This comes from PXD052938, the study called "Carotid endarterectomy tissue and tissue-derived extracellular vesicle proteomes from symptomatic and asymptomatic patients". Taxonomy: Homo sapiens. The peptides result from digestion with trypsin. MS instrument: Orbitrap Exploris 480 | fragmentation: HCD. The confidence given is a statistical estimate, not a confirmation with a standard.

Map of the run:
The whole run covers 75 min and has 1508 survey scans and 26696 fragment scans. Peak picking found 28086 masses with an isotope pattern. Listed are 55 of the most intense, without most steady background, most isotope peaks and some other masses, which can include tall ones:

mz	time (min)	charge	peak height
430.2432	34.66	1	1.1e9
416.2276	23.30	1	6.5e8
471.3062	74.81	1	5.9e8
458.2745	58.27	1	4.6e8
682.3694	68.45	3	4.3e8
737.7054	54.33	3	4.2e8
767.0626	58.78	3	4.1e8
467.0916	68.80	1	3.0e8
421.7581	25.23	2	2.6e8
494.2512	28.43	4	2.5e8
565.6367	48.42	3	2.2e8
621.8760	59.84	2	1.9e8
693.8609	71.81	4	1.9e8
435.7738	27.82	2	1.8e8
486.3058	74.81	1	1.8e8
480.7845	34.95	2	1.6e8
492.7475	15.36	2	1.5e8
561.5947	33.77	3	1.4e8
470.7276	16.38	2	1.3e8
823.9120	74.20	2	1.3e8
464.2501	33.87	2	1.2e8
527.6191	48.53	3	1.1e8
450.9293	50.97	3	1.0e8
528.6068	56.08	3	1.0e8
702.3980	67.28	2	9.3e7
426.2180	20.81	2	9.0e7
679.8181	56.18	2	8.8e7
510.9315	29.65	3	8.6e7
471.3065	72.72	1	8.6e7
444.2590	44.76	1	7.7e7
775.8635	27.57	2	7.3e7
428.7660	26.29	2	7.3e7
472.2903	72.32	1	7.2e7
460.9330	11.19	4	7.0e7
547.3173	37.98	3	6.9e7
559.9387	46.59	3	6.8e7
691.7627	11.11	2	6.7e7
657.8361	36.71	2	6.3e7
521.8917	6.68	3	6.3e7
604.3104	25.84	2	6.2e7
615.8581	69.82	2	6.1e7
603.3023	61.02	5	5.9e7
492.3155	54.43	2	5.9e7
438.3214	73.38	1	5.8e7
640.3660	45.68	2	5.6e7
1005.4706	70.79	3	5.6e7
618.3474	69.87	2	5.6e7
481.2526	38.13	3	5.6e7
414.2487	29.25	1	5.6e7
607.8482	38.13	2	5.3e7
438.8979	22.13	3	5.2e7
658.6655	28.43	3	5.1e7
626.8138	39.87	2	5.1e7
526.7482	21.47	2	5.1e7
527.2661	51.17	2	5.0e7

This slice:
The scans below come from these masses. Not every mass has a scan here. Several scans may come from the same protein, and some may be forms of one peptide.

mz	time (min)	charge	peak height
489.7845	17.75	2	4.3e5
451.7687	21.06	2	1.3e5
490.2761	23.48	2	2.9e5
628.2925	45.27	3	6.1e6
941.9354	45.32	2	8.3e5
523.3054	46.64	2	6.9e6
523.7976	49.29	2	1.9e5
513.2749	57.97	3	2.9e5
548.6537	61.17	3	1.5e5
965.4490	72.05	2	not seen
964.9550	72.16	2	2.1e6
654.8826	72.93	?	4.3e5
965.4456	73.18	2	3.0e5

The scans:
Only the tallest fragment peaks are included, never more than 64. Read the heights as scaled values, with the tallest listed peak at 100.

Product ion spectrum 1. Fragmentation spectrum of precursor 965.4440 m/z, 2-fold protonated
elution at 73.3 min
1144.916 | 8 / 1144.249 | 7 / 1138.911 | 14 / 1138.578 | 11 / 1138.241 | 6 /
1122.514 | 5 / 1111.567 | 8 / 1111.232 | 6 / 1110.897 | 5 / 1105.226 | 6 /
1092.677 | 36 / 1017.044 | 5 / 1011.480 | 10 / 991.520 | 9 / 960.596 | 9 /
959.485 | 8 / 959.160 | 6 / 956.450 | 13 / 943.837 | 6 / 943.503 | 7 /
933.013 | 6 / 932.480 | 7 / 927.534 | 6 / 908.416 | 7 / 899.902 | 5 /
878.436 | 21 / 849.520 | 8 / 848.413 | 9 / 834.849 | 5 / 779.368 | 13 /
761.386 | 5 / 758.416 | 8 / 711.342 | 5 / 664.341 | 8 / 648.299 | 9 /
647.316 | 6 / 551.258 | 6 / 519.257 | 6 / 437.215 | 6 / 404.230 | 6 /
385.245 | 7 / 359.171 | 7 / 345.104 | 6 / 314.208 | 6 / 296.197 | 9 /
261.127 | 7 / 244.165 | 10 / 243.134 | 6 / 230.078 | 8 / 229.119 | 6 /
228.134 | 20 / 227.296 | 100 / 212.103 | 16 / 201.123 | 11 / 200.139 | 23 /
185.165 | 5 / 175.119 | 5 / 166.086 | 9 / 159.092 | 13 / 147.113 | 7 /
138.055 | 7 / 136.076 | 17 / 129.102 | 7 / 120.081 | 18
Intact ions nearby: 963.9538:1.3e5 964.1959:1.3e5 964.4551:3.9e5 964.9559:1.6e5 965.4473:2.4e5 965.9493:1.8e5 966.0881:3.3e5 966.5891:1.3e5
Matched peaks: 147.113 is y1, 404.230 is y3, 519.257 is y4, 648.299 is y5, 761.386 is y6, 848.413 is y7, 1011.480 is y8, 228.134 is b2, 129.102 is y1-H2O, 201.123 is y2-NH3, 1122.514 is y9-NH3, 200.139 is a2, 956.450 is precursor-H2O^2+, 120.081 is Imm-F, 136.076 is Imm-Y, 159.092 is Imm-W
Possible peptides:
1) NLTDFAEQYSIQ(deam)DWAK: 98%

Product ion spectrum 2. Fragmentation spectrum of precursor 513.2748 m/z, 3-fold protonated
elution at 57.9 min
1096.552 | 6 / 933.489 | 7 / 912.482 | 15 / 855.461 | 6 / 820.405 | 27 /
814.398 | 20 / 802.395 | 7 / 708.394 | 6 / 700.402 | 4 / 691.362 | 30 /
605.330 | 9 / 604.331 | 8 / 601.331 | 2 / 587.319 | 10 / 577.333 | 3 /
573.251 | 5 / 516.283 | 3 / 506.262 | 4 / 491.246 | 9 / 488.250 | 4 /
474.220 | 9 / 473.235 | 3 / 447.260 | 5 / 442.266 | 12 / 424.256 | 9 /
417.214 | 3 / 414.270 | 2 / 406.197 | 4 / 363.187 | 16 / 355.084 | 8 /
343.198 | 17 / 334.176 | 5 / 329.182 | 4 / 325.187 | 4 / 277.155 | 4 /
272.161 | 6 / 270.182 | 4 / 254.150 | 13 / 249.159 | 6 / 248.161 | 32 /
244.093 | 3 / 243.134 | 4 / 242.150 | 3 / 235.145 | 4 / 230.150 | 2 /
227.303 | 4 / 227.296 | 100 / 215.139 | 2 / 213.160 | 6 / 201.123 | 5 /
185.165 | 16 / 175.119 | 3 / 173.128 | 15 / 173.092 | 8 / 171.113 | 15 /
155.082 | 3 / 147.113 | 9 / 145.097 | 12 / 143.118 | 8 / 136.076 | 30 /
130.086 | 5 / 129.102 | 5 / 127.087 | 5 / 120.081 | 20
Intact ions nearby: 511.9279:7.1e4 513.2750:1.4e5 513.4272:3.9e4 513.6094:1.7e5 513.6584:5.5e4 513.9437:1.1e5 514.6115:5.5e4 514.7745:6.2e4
Matched peaks: 147.113 is y1, 248.161 is y2, 363.187 is y3, 491.246 is y4, 604.331 is y5, 691.362 is y6, 820.405 is y7, 933.489 is y8, 1096.552 is y9, 173.092 is b2, 272.161 is b3, 343.198 is b4, 442.266 is b5, 605.330 is b6, 129.102 is y1-H2O, 130.086 is y1-NH3, 230.150 is y2-H2O, 473.235 is y4-H2O, 474.220 is y4-NH3, 802.395 is y7-H2O, 155.082 is b2-H2O, 254.150 is b3-H2O, 325.187 is b4-H2O, 424.256 is b5-H2O, 587.319 is b6-H2O, 700.402 is b7-H2O, 145.097 is a2, 414.270 is a5, 577.333 is a6, 143.118 is VA-CO internal, 171.113 is VA internal, 173.128 is TV-CO internal, 201.123 is TV internal, 215.139 is LE-CO internal, 242.150 is LQ internal, 243.134 is LE internal, 244.093 is QD internal, 249.159 is YL-CO internal, 270.182 is VAV internal, 277.155 is YL internal, 329.182 is SLQ internal, 334.176 is AVY internal, 406.197 is YLE internal, 447.260 is AVYL internal, 136.076 is Imm-Y
Possible peptides:
1) ATVAVYLESLQDTK: 99%

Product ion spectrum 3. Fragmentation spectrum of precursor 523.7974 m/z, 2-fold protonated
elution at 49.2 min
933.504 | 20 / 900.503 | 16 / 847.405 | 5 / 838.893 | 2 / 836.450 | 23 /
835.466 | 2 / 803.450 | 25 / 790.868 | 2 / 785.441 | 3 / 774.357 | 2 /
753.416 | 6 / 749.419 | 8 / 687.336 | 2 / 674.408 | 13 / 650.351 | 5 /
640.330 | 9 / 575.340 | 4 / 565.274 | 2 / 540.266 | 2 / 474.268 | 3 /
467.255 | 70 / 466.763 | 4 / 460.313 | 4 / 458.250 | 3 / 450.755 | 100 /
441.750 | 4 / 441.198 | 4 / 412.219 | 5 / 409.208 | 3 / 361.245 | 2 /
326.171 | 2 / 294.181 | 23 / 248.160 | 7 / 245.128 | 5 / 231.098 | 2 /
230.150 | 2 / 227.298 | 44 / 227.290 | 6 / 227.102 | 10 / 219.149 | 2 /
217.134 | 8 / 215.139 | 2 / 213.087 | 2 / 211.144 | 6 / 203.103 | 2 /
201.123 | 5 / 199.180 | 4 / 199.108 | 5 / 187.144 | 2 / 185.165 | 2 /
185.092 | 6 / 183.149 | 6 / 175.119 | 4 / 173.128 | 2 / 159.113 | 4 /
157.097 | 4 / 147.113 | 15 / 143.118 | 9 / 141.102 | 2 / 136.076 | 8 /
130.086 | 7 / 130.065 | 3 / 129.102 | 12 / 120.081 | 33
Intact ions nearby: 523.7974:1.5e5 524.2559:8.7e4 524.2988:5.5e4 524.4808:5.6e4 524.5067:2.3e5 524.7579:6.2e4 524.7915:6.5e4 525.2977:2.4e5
Matched peaks: 147.113 is y1, 294.181 is y2, 409.208 is y3, 650.351 is y5, 749.419 is y6, 836.450 is y7, 933.504 is y8, 467.255 is y8^2+, 211.144 is b2, 753.416 is b7, 129.102 is y1-H2O, 130.086 is y1-NH3, 458.250 is y8-H2O^2+, 183.149 is a2, 412.219 is PSVQ internal, 640.330 is PSVQIN(deam) internal, 120.081 is Imm-F
Possible peptides:
1) IPSVQIN(deam)FK: 95%

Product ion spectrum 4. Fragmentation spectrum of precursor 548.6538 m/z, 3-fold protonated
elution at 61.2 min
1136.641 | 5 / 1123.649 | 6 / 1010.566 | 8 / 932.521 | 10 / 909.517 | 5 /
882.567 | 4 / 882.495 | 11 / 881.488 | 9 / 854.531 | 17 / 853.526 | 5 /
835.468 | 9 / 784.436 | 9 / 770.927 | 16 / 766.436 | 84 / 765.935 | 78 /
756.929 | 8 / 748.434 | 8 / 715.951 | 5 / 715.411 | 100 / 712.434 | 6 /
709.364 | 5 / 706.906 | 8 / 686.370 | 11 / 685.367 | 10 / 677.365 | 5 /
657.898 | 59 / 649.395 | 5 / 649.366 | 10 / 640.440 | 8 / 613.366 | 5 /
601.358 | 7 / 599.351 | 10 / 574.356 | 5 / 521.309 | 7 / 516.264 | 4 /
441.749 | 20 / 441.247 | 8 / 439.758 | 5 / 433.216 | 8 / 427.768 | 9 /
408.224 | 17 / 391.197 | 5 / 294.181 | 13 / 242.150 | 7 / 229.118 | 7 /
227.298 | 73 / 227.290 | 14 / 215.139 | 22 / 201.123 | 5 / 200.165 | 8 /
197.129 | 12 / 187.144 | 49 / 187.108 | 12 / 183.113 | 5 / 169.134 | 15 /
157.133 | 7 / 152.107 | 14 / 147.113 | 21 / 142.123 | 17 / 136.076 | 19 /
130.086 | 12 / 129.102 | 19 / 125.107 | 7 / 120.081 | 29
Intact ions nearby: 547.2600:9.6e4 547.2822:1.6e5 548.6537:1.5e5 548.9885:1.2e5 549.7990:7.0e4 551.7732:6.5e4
Compared with scan 3, the neutral mass is about 597.36 Da heavier. Shared peaks include that scan's y1 and y2. Moved by the same mass, divided by the ion's charge: scan 3's y8^2+ to 765.935 (y13^2+ here).
Matched peaks: 147.113 is y1, 294.181 is y2, 408.224 is y3, 521.309 is y4, 649.366 is y5, 748.434 is y6, 835.468 is y7, 932.521 is y8, 601.358 is y10^2+, 657.898 is y11^2+, 715.411 is y12^2+, 765.935 is y13^2+, 215.139 is b2, 599.351 is b5, 712.434 is b6, 1123.649 is b10, 129.102 is y1-H2O, 130.086 is y1-NH3, 391.197 is y3-NH3, 756.929 is y13-H2O^2+, 197.129 is b2-H2O, 439.758 is b8-H2O^2+, 187.144 is a2, 187.108 is SV internal, 201.123 is DL-CO internal, 229.118 is DL internal, 242.150 is QI internal, 120.081 is Imm-F, 766.436 is y13^2+ M+1
Possible peptides:
1) LTDLRIPSVQINFK: 99%

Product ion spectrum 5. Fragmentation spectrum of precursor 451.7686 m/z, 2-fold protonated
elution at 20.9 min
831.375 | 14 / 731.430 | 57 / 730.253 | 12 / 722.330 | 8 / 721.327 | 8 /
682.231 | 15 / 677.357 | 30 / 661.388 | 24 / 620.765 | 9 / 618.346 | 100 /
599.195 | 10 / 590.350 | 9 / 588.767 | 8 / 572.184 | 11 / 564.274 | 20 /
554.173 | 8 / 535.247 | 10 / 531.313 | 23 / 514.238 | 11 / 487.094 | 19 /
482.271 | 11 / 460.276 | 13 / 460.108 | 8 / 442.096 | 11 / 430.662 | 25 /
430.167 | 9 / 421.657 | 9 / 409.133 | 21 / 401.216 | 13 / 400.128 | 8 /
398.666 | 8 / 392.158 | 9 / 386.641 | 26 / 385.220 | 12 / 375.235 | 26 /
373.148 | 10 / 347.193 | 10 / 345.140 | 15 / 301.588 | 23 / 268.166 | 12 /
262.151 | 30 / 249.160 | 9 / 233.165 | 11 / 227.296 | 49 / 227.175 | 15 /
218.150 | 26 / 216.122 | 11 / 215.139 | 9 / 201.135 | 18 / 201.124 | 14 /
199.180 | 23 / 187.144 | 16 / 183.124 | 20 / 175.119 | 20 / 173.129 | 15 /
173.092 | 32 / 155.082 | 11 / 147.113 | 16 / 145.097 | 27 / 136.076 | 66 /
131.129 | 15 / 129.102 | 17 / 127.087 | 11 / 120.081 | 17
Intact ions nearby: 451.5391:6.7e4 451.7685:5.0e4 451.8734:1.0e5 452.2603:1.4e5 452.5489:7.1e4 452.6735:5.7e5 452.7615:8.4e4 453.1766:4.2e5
Matched peaks: 147.113 is y1, 218.150 is y2, 590.350 is y6, 661.388 is y7, 129.102 is y1-H2O, 201.124 is y2-NH3
Possible peptides:
1) AGIAASITAK: 75%

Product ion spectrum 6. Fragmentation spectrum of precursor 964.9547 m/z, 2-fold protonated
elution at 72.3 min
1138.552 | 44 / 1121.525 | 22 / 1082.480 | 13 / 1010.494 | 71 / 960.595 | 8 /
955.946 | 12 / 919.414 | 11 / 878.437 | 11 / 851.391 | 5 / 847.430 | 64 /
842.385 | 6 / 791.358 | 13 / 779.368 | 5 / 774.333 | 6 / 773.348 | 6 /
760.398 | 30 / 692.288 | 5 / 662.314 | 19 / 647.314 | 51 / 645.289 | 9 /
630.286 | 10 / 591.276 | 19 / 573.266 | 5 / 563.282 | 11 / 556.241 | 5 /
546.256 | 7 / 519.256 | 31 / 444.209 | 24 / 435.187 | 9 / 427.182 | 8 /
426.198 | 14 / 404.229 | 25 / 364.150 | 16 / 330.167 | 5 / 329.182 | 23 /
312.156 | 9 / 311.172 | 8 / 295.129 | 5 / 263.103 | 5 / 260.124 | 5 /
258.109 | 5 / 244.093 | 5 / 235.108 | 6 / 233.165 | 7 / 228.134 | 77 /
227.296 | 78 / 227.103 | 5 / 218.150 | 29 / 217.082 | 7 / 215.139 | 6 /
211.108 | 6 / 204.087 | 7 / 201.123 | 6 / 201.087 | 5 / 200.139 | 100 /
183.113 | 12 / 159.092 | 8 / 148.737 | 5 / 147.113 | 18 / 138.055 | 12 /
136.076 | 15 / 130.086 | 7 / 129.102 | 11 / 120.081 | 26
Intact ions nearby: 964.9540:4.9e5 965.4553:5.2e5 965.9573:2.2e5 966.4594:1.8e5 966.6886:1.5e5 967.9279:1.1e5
Relative to scan 1, this peptide measures about 0.98 Da lighter. Recurring here: that scan's b2, y1, y3 and y4. Shifted by that mass: that scan's y5 to 647.314, y6 to 760.398, y7 to 847.430, y8 to 1010.494.
Matched peaks: 147.113 is y1, 218.150 is y2, 404.229 is y3, 519.256 is y4, 647.314 is y5, 760.398 is y6, 847.430 is y7, 1010.494 is y8, 1138.552 is y9, 851.391 is y14^2+, 228.134 is b2, 329.182 is b3, 444.209 is b4, 591.276 is b5, 662.314 is b6, 791.358 is b7, 919.414 is b8, 1082.480 is b9, 129.102 is y1-H2O, 130.086 is y1-NH3, 201.123 is y2-NH3, 630.286 is y5-NH3, 1121.525 is y9-NH3, 842.385 is y14-H2O^2+, 211.108 is b2-NH3, 311.172 is b3-H2O, 312.156 is b3-NH3, 426.198 is b4-H2O, 427.182 is b4-NH3, 573.266 is b5-H2O, 645.289 is b6-NH3, 773.348 is b7-H2O, 774.333 is b7-NH3, 200.139 is a2, 563.282 is a5, 955.946 is precursor-H2O^2+, 201.087 is AE internal, 215.139 is LT internal, 217.082 is TD internal, 235.108 is DF-CO internal, 244.093 is QD internal, 258.109 is EQ internal, 263.103 is DF internal, 330.167 is LTD internal, 364.150 is TDF internal, 435.187 is TDFA internal, 120.081 is Imm-F, 136.076 is Imm-Y, 159.092 is Imm-W
Possible peptides:
1) NLTDFAEQYSIQDWAK: 99%

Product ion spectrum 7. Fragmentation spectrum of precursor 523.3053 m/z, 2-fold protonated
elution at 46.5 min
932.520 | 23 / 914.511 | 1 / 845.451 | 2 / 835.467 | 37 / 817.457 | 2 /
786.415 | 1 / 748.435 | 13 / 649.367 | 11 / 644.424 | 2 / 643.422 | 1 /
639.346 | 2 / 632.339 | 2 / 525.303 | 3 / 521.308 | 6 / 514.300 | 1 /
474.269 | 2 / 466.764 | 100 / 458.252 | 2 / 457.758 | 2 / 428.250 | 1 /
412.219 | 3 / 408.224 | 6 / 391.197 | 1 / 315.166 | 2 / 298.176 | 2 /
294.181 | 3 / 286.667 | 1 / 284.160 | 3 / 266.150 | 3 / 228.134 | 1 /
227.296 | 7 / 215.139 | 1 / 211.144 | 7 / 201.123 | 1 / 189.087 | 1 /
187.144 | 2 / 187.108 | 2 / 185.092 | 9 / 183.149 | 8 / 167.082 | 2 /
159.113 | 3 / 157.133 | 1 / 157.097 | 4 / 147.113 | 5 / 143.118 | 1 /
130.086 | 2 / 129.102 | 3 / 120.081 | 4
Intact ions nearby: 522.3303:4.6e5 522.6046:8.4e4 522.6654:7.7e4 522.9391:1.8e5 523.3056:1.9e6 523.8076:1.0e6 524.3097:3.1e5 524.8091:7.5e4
Against scan 3, the neutral mass is about 0.98 Da lighter. Recurring here: scan 3's b2, y1 and y2. Shifted by that mass: that scan's y3 to 408.224, y5 to 649.367, y6 to 748.435, y7 to 835.467, y8 to 932.520.
Matched peaks: 147.113 is y1, 294.181 is y2, 408.224 is y3, 521.308 is y4, 649.367 is y5, 748.435 is y6, 835.467 is y7, 932.520 is y8, 466.764 is y8^2+, 211.144 is b2, 298.176 is b3, 525.303 is b5, 129.102 is y1-H2O, 130.086 is y1-NH3, 391.197 is y3-NH3, 632.339 is y5-NH3, 817.457 is y7-H2O, 914.511 is y8-H2O, 457.758 is y8-H2O^2+, 458.252 is y8-NH3^2+, 183.149 is a2, 514.300 is precursor-H2O^2+, 157.097 is PS-CO internal, 159.113 is SV-CO internal, 167.082 is PS-H2O internal, 185.092 is PS internal, 187.108 is SV internal, 228.134 is VQ internal, 266.150 is PSV-H2O internal, 284.160 is PSV internal, 315.166 is SVQ internal, 412.219 is PSVQ internal, 428.250 is SVQI internal, 639.346 is PSVQIN internal, 120.081 is Imm-F
Possible peptides:
1) IPSVQINFK: 99%

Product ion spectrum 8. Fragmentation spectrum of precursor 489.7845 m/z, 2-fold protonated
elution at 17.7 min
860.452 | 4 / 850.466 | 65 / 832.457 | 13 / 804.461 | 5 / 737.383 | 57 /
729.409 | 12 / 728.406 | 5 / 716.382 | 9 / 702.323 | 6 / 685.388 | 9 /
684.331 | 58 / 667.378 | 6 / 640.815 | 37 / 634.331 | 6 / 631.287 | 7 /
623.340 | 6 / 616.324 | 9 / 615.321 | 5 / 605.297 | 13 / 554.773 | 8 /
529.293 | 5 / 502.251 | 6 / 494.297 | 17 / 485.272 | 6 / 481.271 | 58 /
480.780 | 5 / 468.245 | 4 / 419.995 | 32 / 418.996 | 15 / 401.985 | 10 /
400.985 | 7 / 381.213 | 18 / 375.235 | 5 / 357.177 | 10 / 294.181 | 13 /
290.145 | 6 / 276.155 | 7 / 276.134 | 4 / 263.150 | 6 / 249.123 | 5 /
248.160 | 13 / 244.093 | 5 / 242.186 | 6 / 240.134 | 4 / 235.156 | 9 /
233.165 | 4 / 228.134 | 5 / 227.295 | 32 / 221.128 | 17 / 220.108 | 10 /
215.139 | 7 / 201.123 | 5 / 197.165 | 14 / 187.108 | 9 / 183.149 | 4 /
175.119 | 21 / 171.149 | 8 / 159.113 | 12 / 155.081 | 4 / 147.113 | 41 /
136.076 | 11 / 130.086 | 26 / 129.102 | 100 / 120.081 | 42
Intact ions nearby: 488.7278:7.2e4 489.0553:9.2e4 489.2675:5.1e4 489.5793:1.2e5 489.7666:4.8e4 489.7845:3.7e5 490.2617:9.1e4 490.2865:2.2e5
Matched peaks: 147.113 is y1, 294.181 is y2, 381.213 is y3, 494.297 is y4, 623.340 is y5, 737.383 is y6, 850.466 is y7, 242.186 is b2, 485.272 is b4, 685.388 is b6, 832.457 is b7, 129.102 is y1-H2O, 130.086 is y1-NH3, 468.245 is b4-NH3, 667.378 is b6-H2O, 804.461 is a7, 480.780 is precursor-H2O^2+, 481.271 is precursor-NH3^2+, 357.177 is LNE internal, 120.081 is Imm-F
Possible peptides:
1) KLNELSFK: 99%

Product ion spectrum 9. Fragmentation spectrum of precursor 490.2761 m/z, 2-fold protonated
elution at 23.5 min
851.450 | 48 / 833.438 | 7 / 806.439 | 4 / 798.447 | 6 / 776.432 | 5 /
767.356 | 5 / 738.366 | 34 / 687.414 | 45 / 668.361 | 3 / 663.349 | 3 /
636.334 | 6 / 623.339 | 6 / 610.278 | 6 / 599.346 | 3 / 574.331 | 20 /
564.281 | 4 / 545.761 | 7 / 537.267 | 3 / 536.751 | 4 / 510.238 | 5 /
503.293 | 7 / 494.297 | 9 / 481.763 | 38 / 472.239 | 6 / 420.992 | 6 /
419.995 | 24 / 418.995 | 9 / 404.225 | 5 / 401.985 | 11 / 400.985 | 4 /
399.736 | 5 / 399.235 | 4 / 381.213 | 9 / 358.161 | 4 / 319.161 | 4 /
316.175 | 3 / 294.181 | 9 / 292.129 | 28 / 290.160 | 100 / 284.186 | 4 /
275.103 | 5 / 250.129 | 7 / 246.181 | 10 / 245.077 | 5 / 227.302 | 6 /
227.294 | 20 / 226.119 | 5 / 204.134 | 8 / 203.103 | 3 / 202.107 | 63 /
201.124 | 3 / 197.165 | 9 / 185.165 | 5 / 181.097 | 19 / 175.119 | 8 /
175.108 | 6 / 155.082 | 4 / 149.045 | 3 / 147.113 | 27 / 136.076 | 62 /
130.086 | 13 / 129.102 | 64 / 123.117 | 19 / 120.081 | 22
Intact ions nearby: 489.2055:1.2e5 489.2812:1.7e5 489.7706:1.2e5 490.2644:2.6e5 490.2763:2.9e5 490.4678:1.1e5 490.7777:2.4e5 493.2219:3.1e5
Compared with scan 8, the neutral mass is about 0.98 Da heavier. Shared peaks include that scan's y1, y2, y3, y4 and y5. Shifted by that mass: that scan's b7 to 833.438, y6 to 738.366, y7 to 851.450.
Matched peaks: 147.113 is y1, 294.181 is y2, 381.213 is y3, 494.297 is y4, 623.339 is y5, 738.366 is y6, 851.450 is y7, 833.438 is b7, 129.102 is y1-H2O, 130.086 is y1-NH3, 668.361 is b6-H2O, 481.763 is precursor-NH3^2+, 358.161 is LN(deam)E internal, 120.081 is Imm-F
Possible peptides:
1) KLN(deam)ELSFK: 99%

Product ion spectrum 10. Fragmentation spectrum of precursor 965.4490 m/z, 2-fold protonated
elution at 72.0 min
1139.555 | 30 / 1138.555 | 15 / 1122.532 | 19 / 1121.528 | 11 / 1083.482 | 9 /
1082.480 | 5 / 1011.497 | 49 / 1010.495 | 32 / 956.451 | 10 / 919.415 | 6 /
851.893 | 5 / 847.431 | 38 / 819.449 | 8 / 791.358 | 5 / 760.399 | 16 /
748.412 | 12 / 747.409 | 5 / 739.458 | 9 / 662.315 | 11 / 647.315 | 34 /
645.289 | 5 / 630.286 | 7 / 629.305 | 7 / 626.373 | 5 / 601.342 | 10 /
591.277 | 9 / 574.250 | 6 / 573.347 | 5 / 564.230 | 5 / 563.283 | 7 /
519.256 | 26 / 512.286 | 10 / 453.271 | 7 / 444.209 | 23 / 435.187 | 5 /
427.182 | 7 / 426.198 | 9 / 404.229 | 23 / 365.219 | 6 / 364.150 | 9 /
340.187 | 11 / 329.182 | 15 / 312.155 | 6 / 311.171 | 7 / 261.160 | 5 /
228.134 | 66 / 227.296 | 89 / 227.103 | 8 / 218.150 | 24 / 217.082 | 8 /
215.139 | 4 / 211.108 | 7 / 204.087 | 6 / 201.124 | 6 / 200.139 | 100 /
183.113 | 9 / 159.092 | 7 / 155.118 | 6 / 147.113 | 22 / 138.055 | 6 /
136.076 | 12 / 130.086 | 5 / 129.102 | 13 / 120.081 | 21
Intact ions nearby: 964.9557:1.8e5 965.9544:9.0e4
Matched peaks: 147.113 is y1, 218.150 is y2, 404.229 is y3, 519.256 is y4, 647.315 is y5, 760.399 is y6, 847.431 is y7, 1010.495 is y8, 1138.555 is y9, 228.134 is b2, 329.182 is b3, 444.209 is b4, 591.277 is b5, 662.315 is b6, 791.358 is b7, 919.415 is b8, 1082.480 is b9, 129.102 is y1-H2O, 130.086 is y1-NH3, 201.124 is y2-NH3, 629.305 is y5-H2O, 630.286 is y5-NH3, 1121.528 is y9-NH3, 211.108 is b2-NH3, 311.171 is b3-H2O, 312.155 is b3-NH3, 426.198 is b4-H2O, 427.182 is b4-NH3, 574.250 is b5-NH3, 645.289 is b6-NH3, 200.139 is a2, 563.283 is a5, 956.451 is precursor-NH3^2+, 215.139 is LT internal, 217.082 is TD internal, 364.150 is TDF internal, 435.187 is TDFA internal, 120.081 is Imm-F, 136.076 is Imm-Y, 159.092 is Imm-W, 1011.497 is y8 M+1, 1083.482 is b9 M+1, 1122.532 is y9-NH3 M+1, 1139.555 is y9 M+1
Possible peptides:
1) NLTDFAEQYSIQDWAK via the M+1 peak: 85%

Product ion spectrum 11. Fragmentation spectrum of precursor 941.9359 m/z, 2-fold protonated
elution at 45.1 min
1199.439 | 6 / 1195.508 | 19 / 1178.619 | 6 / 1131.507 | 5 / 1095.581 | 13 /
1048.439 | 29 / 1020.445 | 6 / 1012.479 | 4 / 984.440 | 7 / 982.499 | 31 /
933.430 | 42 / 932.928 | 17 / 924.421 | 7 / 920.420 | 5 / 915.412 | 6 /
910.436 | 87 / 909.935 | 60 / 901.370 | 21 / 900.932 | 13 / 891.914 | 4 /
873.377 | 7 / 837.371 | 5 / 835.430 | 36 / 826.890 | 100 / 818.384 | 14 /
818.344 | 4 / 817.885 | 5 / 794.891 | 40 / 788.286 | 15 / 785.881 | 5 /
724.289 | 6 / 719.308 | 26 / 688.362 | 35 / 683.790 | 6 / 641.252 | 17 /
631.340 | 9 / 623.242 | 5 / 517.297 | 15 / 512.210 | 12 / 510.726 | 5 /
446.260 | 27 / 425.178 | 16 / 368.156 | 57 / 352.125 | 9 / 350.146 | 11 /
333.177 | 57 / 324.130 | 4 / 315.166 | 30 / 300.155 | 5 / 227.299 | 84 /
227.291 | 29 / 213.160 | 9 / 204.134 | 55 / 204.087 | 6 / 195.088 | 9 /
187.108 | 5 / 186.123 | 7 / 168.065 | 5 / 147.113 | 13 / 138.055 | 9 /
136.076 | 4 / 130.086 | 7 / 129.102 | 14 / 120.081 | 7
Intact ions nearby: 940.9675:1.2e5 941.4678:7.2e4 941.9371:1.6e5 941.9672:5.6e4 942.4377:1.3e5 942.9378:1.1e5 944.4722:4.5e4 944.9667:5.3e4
Matched peaks: 147.113 is y1, 204.134 is y2, 333.177 is y3, 446.260 is y4, 517.297 is y5, 631.340 is y6, 688.362 is y7, 835.430 is y8, 982.499 is y9, 1095.581 is y10, 826.890 is y15^2+, 368.156 is b3, 425.178 is b4, 512.210 is b5, 641.252 is b6, 788.286 is b7, 901.370 is b8, 1048.439 is b9, 1195.508 is b10, 683.790 is b12^2+, 719.308 is b13^2+, 129.102 is y1-H2O, 130.086 is y1-NH3, 186.123 is y2-H2O, 187.108 is y2-NH3, 315.166 is y3-H2O, 1178.619 is y11-CH4SO, 794.891 is y15-CH4SO^2+, 817.885 is y15-H2O^2+, 818.384 is y15-NH3^2+, 350.146 is b3-H2O, 623.242 is b6-H2O, 724.289 is b7-CH4SO, 837.371 is b8-CH4SO, 984.440 is b9-CH4SO, 1131.507 is b10-CH4SO, 873.377 is a8, 1020.445 is a9, 909.935 is precursor-CH4SO^2+, 932.928 is precursor-H2O^2+, 933.430 is precursor-NH3^2+, 195.088 is HG internal, 300.155 is IEG internal, 324.130 is EHG internal, 120.081 is Imm-F, 910.436 is precursor-CH4SO^2+ M+1
Possible peptides:
1) TEHGSEM(ox)LFFGNAIEGK: 99%

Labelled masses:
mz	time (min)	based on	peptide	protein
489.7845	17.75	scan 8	KLNELSFK	APOB
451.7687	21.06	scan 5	AGIAASITAK (uncertain)	APOB, if the peptide is right
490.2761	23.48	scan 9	KLN(deam)ELSFK	APOB
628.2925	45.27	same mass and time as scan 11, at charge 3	TEHGSEM(ox)LFFGNAIEGK	APOB
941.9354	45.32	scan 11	TEHGSEM(ox)LFFGNAIEGK	APOB
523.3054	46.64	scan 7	IPSVQINFK	APOB
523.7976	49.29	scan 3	IPSVQIN(deam)FK	APOB
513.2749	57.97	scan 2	ATVAVYLESLQDTK	APOB
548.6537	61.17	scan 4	LTDLRIPSVQINFK	APOB
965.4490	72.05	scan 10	NLTDFAEQYSIQDWAK via the M+1 peak	APOB
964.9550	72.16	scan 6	NLTDFAEQYSIQDWAK	APOB
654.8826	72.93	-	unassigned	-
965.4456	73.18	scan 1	NLTDFAEQYSIQ(deam)DWAK	APOB

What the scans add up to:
- Scans 1, 2, 3, 4, 6, 7, 8, 9, 10 and 11: 6 peptides of Apolipoprotein B-100 (APOB, P04114). These scans cover residues 2403-2410, 2475-2488, 2560-2575, 2621-2634 and 2837-2853 of its 4563 residues. Scan 5 may belong here too.